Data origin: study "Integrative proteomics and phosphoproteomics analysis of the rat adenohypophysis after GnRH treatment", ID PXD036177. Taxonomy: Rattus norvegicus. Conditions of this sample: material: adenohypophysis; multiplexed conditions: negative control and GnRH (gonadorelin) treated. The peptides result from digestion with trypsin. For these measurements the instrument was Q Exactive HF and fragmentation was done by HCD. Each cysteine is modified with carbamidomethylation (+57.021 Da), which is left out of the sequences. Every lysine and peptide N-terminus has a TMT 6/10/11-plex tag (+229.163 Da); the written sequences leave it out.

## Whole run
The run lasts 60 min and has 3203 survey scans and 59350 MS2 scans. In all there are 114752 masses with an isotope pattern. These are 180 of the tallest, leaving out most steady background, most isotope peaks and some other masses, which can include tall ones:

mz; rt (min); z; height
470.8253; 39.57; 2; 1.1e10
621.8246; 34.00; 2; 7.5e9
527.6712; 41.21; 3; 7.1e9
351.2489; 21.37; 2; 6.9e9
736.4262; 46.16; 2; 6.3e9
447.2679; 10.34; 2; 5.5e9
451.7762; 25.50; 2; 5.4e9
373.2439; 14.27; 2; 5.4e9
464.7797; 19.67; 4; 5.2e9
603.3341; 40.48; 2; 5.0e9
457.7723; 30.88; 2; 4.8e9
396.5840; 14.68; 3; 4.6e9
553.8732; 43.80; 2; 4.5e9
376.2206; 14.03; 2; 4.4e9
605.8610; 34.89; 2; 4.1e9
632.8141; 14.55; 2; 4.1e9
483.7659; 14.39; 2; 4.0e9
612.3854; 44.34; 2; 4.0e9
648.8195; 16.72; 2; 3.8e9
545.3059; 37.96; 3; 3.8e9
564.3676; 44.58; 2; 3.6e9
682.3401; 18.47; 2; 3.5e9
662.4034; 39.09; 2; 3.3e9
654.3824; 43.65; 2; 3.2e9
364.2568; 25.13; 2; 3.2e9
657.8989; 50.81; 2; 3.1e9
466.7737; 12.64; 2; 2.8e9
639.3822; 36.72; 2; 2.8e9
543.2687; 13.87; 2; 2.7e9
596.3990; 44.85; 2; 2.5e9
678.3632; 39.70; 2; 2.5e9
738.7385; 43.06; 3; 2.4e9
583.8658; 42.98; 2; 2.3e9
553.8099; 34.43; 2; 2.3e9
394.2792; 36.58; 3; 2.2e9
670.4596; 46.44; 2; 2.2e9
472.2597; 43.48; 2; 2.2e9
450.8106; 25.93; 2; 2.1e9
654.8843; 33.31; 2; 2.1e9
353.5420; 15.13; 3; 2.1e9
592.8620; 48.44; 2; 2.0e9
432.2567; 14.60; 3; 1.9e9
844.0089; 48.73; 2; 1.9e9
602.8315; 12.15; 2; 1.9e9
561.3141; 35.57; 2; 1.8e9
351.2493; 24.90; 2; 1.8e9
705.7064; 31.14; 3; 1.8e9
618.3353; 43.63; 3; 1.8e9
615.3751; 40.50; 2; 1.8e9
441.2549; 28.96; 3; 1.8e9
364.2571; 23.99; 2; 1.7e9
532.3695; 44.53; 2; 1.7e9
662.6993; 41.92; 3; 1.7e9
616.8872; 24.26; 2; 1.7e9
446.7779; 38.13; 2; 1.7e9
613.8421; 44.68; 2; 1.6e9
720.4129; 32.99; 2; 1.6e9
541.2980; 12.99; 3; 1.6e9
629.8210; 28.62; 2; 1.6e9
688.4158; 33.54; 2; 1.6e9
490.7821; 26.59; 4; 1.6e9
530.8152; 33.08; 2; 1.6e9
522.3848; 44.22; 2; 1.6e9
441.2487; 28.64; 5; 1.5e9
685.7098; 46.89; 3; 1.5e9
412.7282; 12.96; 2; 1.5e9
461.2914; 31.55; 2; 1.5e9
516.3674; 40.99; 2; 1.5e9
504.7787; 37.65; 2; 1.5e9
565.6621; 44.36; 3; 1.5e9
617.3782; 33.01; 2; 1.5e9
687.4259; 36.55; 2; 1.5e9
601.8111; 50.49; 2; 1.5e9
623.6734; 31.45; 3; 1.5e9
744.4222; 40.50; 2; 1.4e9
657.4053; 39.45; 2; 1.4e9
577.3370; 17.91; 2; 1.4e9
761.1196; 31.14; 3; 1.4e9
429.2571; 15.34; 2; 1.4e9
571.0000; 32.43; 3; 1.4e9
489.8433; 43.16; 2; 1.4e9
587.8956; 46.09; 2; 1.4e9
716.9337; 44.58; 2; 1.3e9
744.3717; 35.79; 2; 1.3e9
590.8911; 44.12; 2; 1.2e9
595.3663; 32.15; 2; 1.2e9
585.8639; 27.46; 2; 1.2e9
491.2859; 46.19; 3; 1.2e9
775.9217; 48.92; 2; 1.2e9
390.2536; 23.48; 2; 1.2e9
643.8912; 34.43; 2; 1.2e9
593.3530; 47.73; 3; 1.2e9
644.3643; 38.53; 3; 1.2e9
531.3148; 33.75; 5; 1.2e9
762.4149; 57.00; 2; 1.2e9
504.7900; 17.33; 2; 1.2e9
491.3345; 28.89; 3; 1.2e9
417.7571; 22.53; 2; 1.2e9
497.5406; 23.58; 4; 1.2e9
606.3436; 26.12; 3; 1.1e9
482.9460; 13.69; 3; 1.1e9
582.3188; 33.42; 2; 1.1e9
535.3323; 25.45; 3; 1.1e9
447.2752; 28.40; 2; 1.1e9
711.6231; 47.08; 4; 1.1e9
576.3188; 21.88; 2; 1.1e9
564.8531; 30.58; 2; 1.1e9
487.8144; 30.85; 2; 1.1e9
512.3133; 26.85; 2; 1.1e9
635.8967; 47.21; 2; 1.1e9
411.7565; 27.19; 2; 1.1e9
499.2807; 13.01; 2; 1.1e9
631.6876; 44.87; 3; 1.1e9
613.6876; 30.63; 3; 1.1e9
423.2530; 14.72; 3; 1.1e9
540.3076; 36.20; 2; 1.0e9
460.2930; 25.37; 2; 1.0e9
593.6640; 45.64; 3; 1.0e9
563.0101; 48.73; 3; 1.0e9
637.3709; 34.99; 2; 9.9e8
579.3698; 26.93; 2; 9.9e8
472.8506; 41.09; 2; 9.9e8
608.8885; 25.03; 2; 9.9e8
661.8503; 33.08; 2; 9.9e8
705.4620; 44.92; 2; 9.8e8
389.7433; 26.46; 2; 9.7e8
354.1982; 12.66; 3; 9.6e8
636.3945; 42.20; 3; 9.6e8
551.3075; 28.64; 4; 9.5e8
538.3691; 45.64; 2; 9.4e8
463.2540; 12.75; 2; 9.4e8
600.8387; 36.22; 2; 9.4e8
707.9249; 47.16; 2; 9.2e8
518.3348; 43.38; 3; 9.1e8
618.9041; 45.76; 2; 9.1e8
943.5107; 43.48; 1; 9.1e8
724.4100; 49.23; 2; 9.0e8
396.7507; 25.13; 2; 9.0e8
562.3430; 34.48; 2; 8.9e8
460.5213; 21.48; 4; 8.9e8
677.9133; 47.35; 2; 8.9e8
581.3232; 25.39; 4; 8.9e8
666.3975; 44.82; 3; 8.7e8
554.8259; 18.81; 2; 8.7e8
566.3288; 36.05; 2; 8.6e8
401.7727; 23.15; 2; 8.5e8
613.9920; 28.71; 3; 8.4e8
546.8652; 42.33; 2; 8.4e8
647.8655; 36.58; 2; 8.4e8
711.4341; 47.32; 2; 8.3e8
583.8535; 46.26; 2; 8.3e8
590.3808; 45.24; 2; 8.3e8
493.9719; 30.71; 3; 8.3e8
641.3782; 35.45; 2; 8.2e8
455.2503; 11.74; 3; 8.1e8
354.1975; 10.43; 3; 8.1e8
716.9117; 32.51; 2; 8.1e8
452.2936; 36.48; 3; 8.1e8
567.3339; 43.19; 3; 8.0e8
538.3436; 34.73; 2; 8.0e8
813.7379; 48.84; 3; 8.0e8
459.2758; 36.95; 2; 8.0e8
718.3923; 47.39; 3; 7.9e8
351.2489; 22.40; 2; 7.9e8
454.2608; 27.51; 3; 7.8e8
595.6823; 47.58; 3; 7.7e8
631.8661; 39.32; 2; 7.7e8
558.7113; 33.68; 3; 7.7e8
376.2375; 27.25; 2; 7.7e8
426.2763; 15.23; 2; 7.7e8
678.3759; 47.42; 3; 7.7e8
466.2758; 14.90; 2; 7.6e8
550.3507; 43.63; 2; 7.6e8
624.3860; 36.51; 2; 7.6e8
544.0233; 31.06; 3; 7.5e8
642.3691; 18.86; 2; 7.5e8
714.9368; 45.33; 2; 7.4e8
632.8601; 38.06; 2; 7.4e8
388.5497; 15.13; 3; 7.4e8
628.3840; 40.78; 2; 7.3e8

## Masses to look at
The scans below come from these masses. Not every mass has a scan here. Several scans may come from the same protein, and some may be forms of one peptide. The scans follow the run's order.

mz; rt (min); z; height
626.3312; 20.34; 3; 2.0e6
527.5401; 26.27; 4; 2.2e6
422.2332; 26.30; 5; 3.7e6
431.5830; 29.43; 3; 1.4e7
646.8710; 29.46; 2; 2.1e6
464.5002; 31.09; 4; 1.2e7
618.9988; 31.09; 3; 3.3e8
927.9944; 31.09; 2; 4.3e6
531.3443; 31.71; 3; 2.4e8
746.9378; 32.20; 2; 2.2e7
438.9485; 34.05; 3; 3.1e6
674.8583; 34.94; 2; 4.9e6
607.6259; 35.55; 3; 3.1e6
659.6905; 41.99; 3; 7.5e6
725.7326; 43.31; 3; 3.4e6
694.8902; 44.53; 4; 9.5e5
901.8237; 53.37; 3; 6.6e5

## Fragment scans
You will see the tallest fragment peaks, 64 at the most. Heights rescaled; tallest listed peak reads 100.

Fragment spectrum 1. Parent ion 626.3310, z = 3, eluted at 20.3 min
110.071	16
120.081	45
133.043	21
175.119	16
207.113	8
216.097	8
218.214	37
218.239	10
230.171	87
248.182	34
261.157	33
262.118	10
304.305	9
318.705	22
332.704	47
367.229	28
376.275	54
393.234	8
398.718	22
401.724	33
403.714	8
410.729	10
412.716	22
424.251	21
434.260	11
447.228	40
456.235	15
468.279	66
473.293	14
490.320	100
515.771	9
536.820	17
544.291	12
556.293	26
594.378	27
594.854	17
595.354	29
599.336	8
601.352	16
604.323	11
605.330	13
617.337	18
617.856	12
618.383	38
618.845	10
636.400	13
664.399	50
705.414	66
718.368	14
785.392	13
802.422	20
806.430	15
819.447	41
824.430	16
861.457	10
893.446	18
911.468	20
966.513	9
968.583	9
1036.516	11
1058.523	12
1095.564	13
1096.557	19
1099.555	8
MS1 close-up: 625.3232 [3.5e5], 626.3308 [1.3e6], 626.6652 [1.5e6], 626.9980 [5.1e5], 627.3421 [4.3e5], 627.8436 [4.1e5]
Ion assignments: y1 +K at 376.275, y2 +N at 490.320, y3 +Q at 618.383, y4 +S at 705.414, y5 +N at 819.447, y6 +F at 966.513, b1 +H at 367.229, b2 +T at 468.279, b4 +PV at 664.399, b4^2 at 332.704, b5 +C at 824.430, b5^2 at 412.716, b6 +S at 911.468, b6^2 at 456.235, b7 +F at 1058.523, y2-NH3 at 473.293, y3-NH3 at 601.352, y5-NH3 at 802.422, y5-NH3^2 at 401.724, y7-NH3 at 1036.516, b5-H2O at 806.430, b5-H2O^2 at 403.714, b6-H2O at 893.446, b6-H2O^2 at 447.228, a4 at 636.400, SQ internal at 216.097, FN internal at 262.118, immonium H at 110.071, immonium F at 120.081, immonium C(cam) at 133.043, intact tag at 230.171
Call: HTPVCSFNSQNK
Certainty: high
Other contenders: none close
Protein: Germinal-center associated nuclear protein (Mcm3ap, A6JKD0)

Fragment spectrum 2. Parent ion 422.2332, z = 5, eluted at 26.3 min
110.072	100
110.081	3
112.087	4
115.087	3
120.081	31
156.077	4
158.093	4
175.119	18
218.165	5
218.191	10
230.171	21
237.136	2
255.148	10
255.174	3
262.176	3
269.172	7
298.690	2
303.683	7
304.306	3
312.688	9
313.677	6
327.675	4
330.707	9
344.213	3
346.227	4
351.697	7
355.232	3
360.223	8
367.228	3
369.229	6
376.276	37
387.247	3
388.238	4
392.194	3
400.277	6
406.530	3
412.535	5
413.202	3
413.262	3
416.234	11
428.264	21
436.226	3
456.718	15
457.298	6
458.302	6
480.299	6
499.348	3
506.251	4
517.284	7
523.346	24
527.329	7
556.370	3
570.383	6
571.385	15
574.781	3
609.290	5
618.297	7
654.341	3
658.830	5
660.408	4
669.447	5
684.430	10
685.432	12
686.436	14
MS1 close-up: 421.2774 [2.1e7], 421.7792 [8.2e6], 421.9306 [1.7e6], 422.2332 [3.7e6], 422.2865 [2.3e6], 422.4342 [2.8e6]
Ion assignments: y1 +K at 376.276, y2 +F at 523.346, y2^2 at 262.176, y3 +H at 660.408, y3^2 at 330.707, y4^2 +L at 387.247, y6^2 +SV at 480.299, b2 +GE at 416.234, b3 +T at 517.284, b4 +H at 654.341, b4^2 at 327.675, b5^2 +E at 392.194, b6^2 +E at 456.718, b7^2 +V at 506.251, b8^2 +H at 574.781, b9^2 +S at 618.297, b9^3 at 412.535, y5-NH3^2 at 428.264, b9-H2O^2 at 609.290, b10-H2O^2 at 658.830, a2 at 388.238, VH internal at 237.136, immonium H at 110.072, immonium F at 120.081, intact tag at 230.171
Call: GETHEEVHSVLHFK
Certainty: high
Other contenders: none close
Protein: Heparin cofactor 2 (Serpind1, Q64268)

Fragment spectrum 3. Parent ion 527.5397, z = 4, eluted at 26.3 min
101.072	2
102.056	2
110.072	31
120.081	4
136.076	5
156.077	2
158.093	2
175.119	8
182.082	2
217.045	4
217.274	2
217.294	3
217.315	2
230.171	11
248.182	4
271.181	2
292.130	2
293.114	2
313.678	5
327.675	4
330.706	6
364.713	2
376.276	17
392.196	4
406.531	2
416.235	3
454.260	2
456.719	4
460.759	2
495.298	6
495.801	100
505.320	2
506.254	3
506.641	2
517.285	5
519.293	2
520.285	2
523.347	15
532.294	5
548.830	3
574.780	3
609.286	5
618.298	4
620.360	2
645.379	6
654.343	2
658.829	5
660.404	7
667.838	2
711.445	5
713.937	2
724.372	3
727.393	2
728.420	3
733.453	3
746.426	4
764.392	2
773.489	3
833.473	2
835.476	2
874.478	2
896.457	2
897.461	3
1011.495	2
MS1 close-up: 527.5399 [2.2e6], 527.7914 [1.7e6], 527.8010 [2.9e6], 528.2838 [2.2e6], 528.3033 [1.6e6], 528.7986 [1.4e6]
The same neutral mass as scan 2, at another charge and at about the same time. Shared peaks include scan 2's b6^2, b7^2, b8^2, b9^2, y1, y2, y3 and y3^2.
Ion assignments: y1 +K at 376.276, y2 +F at 523.347, y3 +H at 660.404, y3^2 at 330.706, y4 +L at 773.489, y7^2 +HSV at 548.830, b2 +GE at 416.235, b3 +T at 517.285, b4 +H at 654.343, b4^2 at 327.675, b5^2 +E at 392.196, b6^2 +E at 456.719, b7 +V at 1011.495, b7^2 at 506.254, b8^2 +H at 574.780, b9^2 +S at 618.298, b10^2 +V at 667.838, b11^2 +L at 724.372, b9-H2O^2 at 609.286, b10-H2O^2 at 658.829, immonium E at 102.056, immonium H at 110.072, immonium F at 120.081, intact tag at 230.171
Call: GETHEEVHSVLHFK
Certainty: high
Other contenders: none close
Protein: Heparin cofactor 2 (Serpind1, Q64268)

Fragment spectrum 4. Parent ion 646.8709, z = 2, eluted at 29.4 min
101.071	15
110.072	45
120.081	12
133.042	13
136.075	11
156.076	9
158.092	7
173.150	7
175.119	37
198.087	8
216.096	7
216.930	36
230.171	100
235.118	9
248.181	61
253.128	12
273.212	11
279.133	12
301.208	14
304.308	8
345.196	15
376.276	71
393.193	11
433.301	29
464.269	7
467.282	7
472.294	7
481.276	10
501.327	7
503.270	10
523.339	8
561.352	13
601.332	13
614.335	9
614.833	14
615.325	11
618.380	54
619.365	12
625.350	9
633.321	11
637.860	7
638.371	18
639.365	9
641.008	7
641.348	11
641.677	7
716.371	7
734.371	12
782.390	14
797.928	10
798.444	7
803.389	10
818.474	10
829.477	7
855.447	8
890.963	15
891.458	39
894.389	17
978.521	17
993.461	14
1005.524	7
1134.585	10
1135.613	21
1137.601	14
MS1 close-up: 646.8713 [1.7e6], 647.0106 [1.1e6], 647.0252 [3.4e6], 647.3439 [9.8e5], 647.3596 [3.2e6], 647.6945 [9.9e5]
Ion assignments: y1 +R at 175.119, y6 at 829.477, b1 +A at 301.208, b2 +Y at 464.269, b3 +H at 601.332, b6 +YLQ at 1005.524, b6^2 at 503.270, y1-NH3 at 158.092, a1 at 273.212, prec-H2O^2 at 637.860, immonium Q at 101.071, immonium H at 110.072, immonium Y at 136.075, intact tag at 230.171
Call: AYHYLQLR
Certainty: high
Other contenders: none close
Protein: Cytochrome c oxidase assembly protein COX14 (Cox14, Q5XFV8)

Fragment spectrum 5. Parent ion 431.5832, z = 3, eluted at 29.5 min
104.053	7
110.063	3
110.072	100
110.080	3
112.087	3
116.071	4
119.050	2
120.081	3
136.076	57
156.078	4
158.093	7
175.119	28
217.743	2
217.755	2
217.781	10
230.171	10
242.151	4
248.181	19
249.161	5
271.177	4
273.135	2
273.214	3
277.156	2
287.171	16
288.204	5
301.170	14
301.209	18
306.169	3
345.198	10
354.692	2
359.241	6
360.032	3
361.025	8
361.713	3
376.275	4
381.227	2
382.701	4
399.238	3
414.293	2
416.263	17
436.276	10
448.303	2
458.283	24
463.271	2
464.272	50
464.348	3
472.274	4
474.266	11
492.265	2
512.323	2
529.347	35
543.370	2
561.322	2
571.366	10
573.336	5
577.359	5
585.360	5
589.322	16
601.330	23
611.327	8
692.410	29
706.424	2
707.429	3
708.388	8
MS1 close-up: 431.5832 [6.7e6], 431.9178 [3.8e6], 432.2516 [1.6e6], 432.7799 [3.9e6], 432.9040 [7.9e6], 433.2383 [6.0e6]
The same neutral mass as scan 4, at another charge and at about the same time. The peaks in common include scan 4's b1, b2, b3 and y1.
Ion assignments: y1 +R at 175.119, y2 +L at 288.204, y3 +Q at 416.263, y4 +L at 529.347, y5 +Y at 692.410, b1 +A at 301.209, b2 +Y at 464.272, b3 +H at 601.330, b3^2 at 301.170, b4^2 +Y at 382.701, y1-NH3 at 158.093, y2-NH3 at 271.177, y3-NH3 at 399.238, y4-NH3 at 512.323, a1 at 273.214, a2 at 436.276, a3 at 573.336, LQ internal at 242.151, YL-CO internal at 249.161, YL internal at 277.156, immonium H at 110.072, immonium R-NH3 at 112.087, immonium Y at 136.076, intact tag at 230.171
Call: AYHYLQLR
Certainty: high
Other contenders: none close
Protein: Cytochrome c oxidase assembly protein COX14 (Cox14, Q5XFV8)

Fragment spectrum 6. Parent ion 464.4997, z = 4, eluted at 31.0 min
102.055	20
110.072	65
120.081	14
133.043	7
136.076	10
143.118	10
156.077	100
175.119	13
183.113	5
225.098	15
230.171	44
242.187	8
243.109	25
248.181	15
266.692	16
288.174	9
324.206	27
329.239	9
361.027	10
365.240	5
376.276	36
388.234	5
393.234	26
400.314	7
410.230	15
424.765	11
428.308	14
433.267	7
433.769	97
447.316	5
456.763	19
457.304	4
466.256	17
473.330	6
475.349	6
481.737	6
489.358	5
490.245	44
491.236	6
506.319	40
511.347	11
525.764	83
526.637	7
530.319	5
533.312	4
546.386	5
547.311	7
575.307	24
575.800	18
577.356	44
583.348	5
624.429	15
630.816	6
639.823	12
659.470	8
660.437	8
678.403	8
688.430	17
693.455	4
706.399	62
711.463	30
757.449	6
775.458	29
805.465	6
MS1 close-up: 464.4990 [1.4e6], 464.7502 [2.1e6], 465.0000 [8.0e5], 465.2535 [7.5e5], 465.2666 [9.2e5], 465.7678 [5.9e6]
Ion assignments: y1 +K at 376.276, y2^2 +R at 266.692, y3^2 +D at 324.206, y5^2 +GD at 410.230, y6^2 +C at 490.245, y7^2 +A at 525.764, y9^2 +EV at 639.823, b1 +Y at 393.234, b2 +L at 506.319, b3 +A at 577.356, b4 +E at 706.399, b5 +V at 805.465, y6-NH3^2 at 481.737, y9-H2O^2 at 630.816, a1 at 365.240, a4 at 678.403, immonium E at 102.055, immonium C(cam) at 133.043, immonium Y at 136.076, intact tag at 230.171
Call: YLAEVACGDDRK
Certainty: high
Other contenders: none close
Protein: 14-3-3 protein theta (Ywhaq, P68255)

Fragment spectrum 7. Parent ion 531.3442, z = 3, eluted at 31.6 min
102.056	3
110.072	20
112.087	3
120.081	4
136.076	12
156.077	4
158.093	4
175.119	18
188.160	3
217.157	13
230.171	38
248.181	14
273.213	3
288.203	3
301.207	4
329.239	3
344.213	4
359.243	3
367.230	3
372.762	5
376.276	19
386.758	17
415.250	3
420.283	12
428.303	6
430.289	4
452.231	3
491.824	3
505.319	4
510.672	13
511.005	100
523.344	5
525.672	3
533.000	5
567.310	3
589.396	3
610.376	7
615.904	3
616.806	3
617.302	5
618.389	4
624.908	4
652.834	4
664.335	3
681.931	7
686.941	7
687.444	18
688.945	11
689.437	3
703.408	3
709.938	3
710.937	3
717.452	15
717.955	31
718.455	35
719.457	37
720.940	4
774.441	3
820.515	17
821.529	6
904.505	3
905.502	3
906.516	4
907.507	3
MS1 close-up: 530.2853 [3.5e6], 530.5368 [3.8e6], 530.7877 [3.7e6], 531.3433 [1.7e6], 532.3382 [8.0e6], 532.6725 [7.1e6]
Ion assignments: y1 +K at 376.276, y2 +F at 523.344, y3 +S at 610.376, y5 +PL at 820.515, y7^2 +AK at 624.908, b1 +N at 344.213, b2 +A at 415.250, b3^2 +K at 386.758, b5^2 +PL at 491.824, y7-H2O^2 at 615.904, prec-NH3^3 at 525.672, immonium F at 120.081, intact tag at 230.171
Call: NAKPLSFK
Certainty: high
Other contenders: none close
Protein: peptidylprolyl isomerase (Fkbp3, A0A8I6AGJ8)

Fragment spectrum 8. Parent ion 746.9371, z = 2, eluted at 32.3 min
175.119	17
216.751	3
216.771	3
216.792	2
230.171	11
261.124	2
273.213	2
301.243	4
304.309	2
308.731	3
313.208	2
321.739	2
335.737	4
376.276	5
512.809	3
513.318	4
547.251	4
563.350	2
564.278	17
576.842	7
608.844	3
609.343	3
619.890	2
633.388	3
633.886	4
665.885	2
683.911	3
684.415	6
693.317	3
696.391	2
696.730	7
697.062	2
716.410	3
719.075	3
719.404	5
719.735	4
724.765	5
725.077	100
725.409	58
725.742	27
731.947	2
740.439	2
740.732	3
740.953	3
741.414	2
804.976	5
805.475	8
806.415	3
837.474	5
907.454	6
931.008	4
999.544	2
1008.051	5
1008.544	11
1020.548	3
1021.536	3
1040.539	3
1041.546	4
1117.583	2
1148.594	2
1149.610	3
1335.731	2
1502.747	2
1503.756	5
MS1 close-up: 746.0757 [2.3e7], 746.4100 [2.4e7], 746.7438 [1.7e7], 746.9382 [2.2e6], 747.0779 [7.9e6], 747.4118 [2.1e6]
Ion assignments: -
Call: unknown

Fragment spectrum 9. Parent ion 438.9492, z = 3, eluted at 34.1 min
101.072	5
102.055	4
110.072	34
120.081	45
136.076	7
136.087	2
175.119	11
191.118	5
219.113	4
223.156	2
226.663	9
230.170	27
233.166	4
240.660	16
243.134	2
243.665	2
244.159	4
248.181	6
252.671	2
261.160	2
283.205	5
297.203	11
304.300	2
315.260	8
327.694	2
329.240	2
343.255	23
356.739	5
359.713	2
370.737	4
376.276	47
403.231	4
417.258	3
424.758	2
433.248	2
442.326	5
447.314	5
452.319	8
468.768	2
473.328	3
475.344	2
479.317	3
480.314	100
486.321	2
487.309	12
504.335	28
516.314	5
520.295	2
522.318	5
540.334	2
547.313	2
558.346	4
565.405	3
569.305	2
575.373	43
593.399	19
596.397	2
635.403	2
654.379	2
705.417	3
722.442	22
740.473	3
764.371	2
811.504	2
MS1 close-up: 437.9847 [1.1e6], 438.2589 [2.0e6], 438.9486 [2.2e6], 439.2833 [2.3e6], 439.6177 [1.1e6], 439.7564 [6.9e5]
Ion assignments: y1 +K at 376.276, y2 +Q at 504.335, y2^2 at 252.671, y3 +A at 575.373, y4 +F at 722.442, b1 +I at 343.255, b2 +H at 480.314, b2^2 at 240.660, b3 +I at 593.399, b3^2 at 297.203, b4 +F at 740.473, b4^2 at 370.737, b5 +A at 811.504, y2-H2O at 486.321, y2-NH3 at 487.309, y2-NH3^2 at 244.159, y3-NH3 at 558.346, y4-NH3 at 705.417, a1 at 315.260, a2 at 452.319, a3 at 565.405, FA-CO internal at 191.118, FA internal at 219.113, IF-CO internal at 233.166, IF internal at 261.160, immonium Q at 101.072, immonium H at 110.072, immonium F at 120.081, intact tag at 230.170
Call: IHIFAQK
Certainty: high
Other contenders: none close
Protein: RING-type E3 ubiquitin transferase (Trim27, A0A0G2K8V4)

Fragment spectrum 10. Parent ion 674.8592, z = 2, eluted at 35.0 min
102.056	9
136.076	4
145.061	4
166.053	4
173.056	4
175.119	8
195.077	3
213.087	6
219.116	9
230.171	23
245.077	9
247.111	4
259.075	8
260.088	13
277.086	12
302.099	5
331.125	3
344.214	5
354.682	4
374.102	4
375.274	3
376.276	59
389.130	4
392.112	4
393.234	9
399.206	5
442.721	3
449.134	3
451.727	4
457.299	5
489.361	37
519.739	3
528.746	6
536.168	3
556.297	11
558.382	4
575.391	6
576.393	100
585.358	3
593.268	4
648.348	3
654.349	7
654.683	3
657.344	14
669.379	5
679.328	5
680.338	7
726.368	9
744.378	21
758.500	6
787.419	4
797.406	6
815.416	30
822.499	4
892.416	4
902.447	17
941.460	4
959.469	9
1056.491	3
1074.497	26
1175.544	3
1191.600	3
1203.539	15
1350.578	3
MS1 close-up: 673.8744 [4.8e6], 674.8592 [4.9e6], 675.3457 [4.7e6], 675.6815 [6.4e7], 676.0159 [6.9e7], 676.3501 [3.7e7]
Ion assignments: y1 +R at 175.119, y5 at 680.338, y7 +PD at 892.416, b1 +N at 344.214, b2 +I at 457.299, b4 +PD at 669.379, b5-NH3 at 815.416, immonium Y at 136.076, intact tag at 230.171
Call: NIPDYLNDR
Certainty: fairly high
Other contenders: none close
Protein: Germinal-center associated nuclear protein (Mcm3ap, A6JKD0)
Probable co-eluting peptide: YYTSASGDEM[Oxidation]VSLK [z=3] - y1 at 376.276, y2 at 489.361, b2 at 556.297, y3 at 576.393, b3 at 657.344, b4 at 744.378, y5 at 822.499, b6 at 902.447, b7 at 959.469, b8 at 1074.497, b9 at 1203.539, b10 at 1350.578

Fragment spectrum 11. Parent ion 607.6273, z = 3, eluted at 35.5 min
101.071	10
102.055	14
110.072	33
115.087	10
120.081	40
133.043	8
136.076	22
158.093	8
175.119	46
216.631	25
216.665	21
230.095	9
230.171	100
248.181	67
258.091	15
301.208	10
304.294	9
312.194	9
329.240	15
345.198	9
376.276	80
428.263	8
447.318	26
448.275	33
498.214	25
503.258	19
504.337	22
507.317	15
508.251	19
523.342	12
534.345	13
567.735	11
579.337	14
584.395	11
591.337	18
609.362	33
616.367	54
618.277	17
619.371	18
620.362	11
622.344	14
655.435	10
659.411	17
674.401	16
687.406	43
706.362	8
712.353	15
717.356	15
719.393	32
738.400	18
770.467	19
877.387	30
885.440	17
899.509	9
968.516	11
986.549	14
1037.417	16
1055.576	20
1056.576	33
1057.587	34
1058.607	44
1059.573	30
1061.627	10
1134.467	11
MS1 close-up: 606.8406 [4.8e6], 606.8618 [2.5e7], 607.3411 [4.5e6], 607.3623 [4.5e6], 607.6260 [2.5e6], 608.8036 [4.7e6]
Ion assignments: y1 +R at 175.119, y4 +VND at 503.258, y5 +D at 618.277, y6 +V at 717.356, y7 +C at 877.387, y8 +C at 1037.417, y9 +P at 1134.467, y9^2 at 567.735, b1 +A at 301.208, b2 +F at 448.275, b4 +PA at 616.367, b5 +A at 687.406, y1-NH3 at 158.093, a5 at 659.411, immonium F at 120.081, immonium C(cam) at 133.043, intact tag at 230.171
Call: AFPAAPCCVDVNDR
Certainty: high
Other contenders: none close
Protein: Germinal-center associated nuclear protein (Mcm3ap, A6JKD0)
Probable co-eluting peptide: GILAADESVGSM[Oxidation]AK [z=3] - y1 at 376.276, b4 at 584.395, b5 at 655.435, y5 at 738.400, b6 at 770.467, b7 at 899.509

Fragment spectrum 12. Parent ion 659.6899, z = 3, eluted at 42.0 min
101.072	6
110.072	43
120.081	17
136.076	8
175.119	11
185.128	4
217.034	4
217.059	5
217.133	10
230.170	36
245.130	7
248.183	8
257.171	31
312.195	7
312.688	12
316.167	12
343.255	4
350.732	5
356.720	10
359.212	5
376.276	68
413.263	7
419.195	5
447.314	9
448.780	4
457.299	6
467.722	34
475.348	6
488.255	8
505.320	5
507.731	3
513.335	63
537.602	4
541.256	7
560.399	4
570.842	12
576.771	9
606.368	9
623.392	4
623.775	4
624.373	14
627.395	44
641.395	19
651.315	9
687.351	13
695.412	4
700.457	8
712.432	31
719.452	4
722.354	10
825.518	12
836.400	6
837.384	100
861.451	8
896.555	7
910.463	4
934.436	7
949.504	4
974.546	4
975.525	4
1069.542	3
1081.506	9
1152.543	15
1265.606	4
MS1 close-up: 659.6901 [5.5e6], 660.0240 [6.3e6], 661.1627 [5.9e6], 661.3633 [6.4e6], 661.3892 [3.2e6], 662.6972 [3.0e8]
Ion assignments: y1 +K at 376.276, y2 +H at 513.335, y2^2 at 257.171, y3 +Q at 641.395, y4 +A at 712.432, y4^2 at 356.720, y5 +L at 825.518, y5^2 at 413.263, y6 +A at 896.555, y6^2 at 448.780, y8^2 +PF at 570.842, b1 +E at 359.212, b2 +E at 488.255, b3 +Y at 651.315, b4 +A at 722.354, b5 +D at 837.384, b6 +P at 934.436, b7 +F at 1081.506, b8 +A at 1152.543, y3-NH3 at 624.373, y3-NH3^2 at 312.688, AL internal at 185.128, PF-CO internal at 217.133, PF internal at 245.130, PFA internal at 316.167, immonium Q at 101.072, immonium H at 110.072, immonium F at 120.081, immonium Y at 136.076, intact tag at 230.170
Call: EEYADPFALAQHK
Certainty: high
Other contenders: none close
Protein: INSM transcriptional repressor 1 (Insm1, A0A8I6GJX9)

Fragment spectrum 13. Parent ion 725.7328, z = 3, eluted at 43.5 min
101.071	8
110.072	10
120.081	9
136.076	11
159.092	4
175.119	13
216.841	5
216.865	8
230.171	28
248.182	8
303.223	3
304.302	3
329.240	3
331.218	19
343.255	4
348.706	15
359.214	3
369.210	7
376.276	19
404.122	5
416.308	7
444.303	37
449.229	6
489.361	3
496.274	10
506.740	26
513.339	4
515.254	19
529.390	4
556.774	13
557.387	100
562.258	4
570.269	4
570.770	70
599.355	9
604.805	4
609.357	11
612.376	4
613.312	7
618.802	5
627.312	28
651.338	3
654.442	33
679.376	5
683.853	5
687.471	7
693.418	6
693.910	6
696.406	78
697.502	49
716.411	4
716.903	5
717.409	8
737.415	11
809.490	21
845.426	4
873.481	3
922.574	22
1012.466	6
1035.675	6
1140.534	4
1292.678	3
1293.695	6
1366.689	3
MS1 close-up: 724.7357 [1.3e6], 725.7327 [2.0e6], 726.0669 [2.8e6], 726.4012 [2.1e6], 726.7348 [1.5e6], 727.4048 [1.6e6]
Ion assignments: y1 +R at 175.119, y5 at 599.355, y6 +P at 696.406, y6^2 at 348.706, y7 +I at 809.490, y8 +L at 922.574, b1 +E at 359.214, b2 +H at 496.274, b3 +L at 609.357, b4 +Q at 737.415, b4^2 at 369.210, b5^2 +C at 449.229, b6 +D at 1012.466, b6^2 at 506.740, b7 +Q at 1140.534, b7^2 at 570.770, b8^2 +L at 627.312, b9 +L at 1366.689, b9^2 at 683.853, y6-NH3 at 679.376, b7-NH3^2 at 562.258, b8-NH3^2 at 618.802, a1 at 331.218, QCD internal at 404.122, immonium Q at 101.071, immonium H at 110.072, intact tag at 230.171
Call: EHLQCDQLLIPPEVVR
Certainty: high
Other contenders: none close
Protein: Rho GTPase activating protein 8 (Arhgap8, A0ABK0LK11)

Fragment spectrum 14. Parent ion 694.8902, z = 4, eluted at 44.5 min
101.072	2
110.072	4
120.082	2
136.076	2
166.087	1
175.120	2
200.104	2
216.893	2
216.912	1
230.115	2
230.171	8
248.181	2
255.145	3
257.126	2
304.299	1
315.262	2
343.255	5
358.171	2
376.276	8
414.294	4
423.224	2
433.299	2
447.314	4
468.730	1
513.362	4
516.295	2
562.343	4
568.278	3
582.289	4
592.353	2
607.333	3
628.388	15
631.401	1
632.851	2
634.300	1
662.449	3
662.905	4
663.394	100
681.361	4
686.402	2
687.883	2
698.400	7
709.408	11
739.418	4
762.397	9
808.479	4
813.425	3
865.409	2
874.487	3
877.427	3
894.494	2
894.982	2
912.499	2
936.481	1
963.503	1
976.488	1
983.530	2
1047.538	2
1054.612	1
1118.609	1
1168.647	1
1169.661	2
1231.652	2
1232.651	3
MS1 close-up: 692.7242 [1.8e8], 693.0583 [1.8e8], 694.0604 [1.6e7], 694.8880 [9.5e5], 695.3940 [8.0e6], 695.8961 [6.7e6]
Ion assignments: y1 +K at 376.276, y3 +ES at 592.353, y4 +F at 739.418, y8^3 at 423.224, y13^2 at 894.982, b3 +TAN at 516.295, b12^2 at 894.494, immonium H at 110.072, immonium F at 120.082, immonium Y at 136.076, intact tag at 230.171
Call: TANKDHLVTAYN[Deamidated]HLFESK
Certainty: very low
Other contenders: TANKDHLVTAYNHLFESK with an M+1 precursor (very low)
Protein: peptidylprolyl isomerase (Fkbp3, A0A8I6AGJ8), if the peptide is right

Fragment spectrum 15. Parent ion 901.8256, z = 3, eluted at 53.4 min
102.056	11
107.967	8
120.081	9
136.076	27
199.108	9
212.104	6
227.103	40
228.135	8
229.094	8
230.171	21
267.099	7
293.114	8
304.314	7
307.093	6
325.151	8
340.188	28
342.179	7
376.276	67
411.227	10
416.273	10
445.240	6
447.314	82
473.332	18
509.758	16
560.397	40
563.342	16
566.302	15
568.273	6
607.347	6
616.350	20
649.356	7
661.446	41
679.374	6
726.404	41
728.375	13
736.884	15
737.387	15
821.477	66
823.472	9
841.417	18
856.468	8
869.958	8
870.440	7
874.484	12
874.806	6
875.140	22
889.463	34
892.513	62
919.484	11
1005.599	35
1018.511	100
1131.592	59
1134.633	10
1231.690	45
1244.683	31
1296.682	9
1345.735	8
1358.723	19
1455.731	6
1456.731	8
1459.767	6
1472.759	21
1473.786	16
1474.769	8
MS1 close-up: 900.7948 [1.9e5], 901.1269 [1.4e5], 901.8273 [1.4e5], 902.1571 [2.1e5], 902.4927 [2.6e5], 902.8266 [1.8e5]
Ion assignments: y1 +K at 376.276, y2 +A at 447.314, y3 +L at 560.397, y4 +T at 661.446, y5 +C at 821.477, y6 +A at 892.513, y7 +L at 1005.599, y8 +E at 1134.633, y9 +P at 1231.690, y9^2 at 616.350, y10 +N at 1345.735, y11 +N at 1459.767, b2 +SV at 416.273, b3 +F at 563.342, b4 +Y at 726.404, b5 +Y at 889.463, b6 +E at 1018.511, b7 +I at 1131.592, b8 +L at 1244.683, b9 +N at 1358.723, b10 +N at 1472.759, y9-H2O^2 at 607.347, b10-NH3 at 1455.731, PE-CO internal at 199.108, NP internal at 212.104, PE internal at 227.103, LN internal at 228.135, NN internal at 229.094, YE internal at 293.114, PEL internal at 340.188, LNN internal at 342.179, PELA internal at 411.227, immonium E at 102.056, immonium F at 120.081, immonium Y at 136.076, intact tag at 230.171, b10-NH3+i at 1456.731
Call: SVFYYEILNNPELACTLAK
Certainty: high
Other contenders: none close
Protein: 14-3-3 protein theta (Ywhaq, P68255)

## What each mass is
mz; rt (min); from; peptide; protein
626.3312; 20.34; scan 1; HTPVCSFNSQNK; Mcm3ap
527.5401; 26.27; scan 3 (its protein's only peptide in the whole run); GETHEEVHSVLHFK; Serpind1 (rests on one peptide)
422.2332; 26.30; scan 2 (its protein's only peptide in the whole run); GETHEEVHSVLHFK; Serpind1 (rests on one peptide)
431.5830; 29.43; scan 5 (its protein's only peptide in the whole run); AYHYLQLR; Cox14 (rests on one peptide)
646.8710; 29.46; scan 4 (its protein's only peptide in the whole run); AYHYLQLR; Cox14 (rests on one peptide)
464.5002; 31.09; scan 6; YLAEVACGDDRK; Ywhaq
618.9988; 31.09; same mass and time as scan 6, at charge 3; YLAEVACGDDRK; Ywhaq
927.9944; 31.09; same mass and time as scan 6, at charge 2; YLAEVACGDDRK; Ywhaq
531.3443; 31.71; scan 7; NAKPLSFK; Fkbp3
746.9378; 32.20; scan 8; unknown; -
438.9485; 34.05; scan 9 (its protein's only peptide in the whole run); IHIFAQK; Trim27 (rests on one peptide)
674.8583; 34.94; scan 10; NIPDYLNDR; Mcm3ap
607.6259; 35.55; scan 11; AFPAAPCCVDVNDR; Mcm3ap
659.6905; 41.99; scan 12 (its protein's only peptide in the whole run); EEYADPFALAQHK; Insm1 (rests on one peptide)
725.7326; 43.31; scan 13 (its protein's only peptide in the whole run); EHLQCDQLLIPPEVVR; Arhgap8 (rests on one peptide)
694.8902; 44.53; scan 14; TANKDHLVTAYN[Deamidated]HLFESK (only a guess); Fkbp3, if the peptide is right
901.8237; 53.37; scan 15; SVFYYEILNNPELACTLAK; Ywhaq

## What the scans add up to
- Scans 1, 10 and 11: 3 peptides of Germinal-center associated nuclear protein (Mcm3ap, A6JKD0). These scans cover residues 439-447, 975-986 and 1259-1272 of its 1975 residues.
- Scans 6 and 15: 2 peptides of 14-3-3 protein theta (Ywhaq, P68255). These scans cover residues 128-139 and 175-193 of its 245 residues.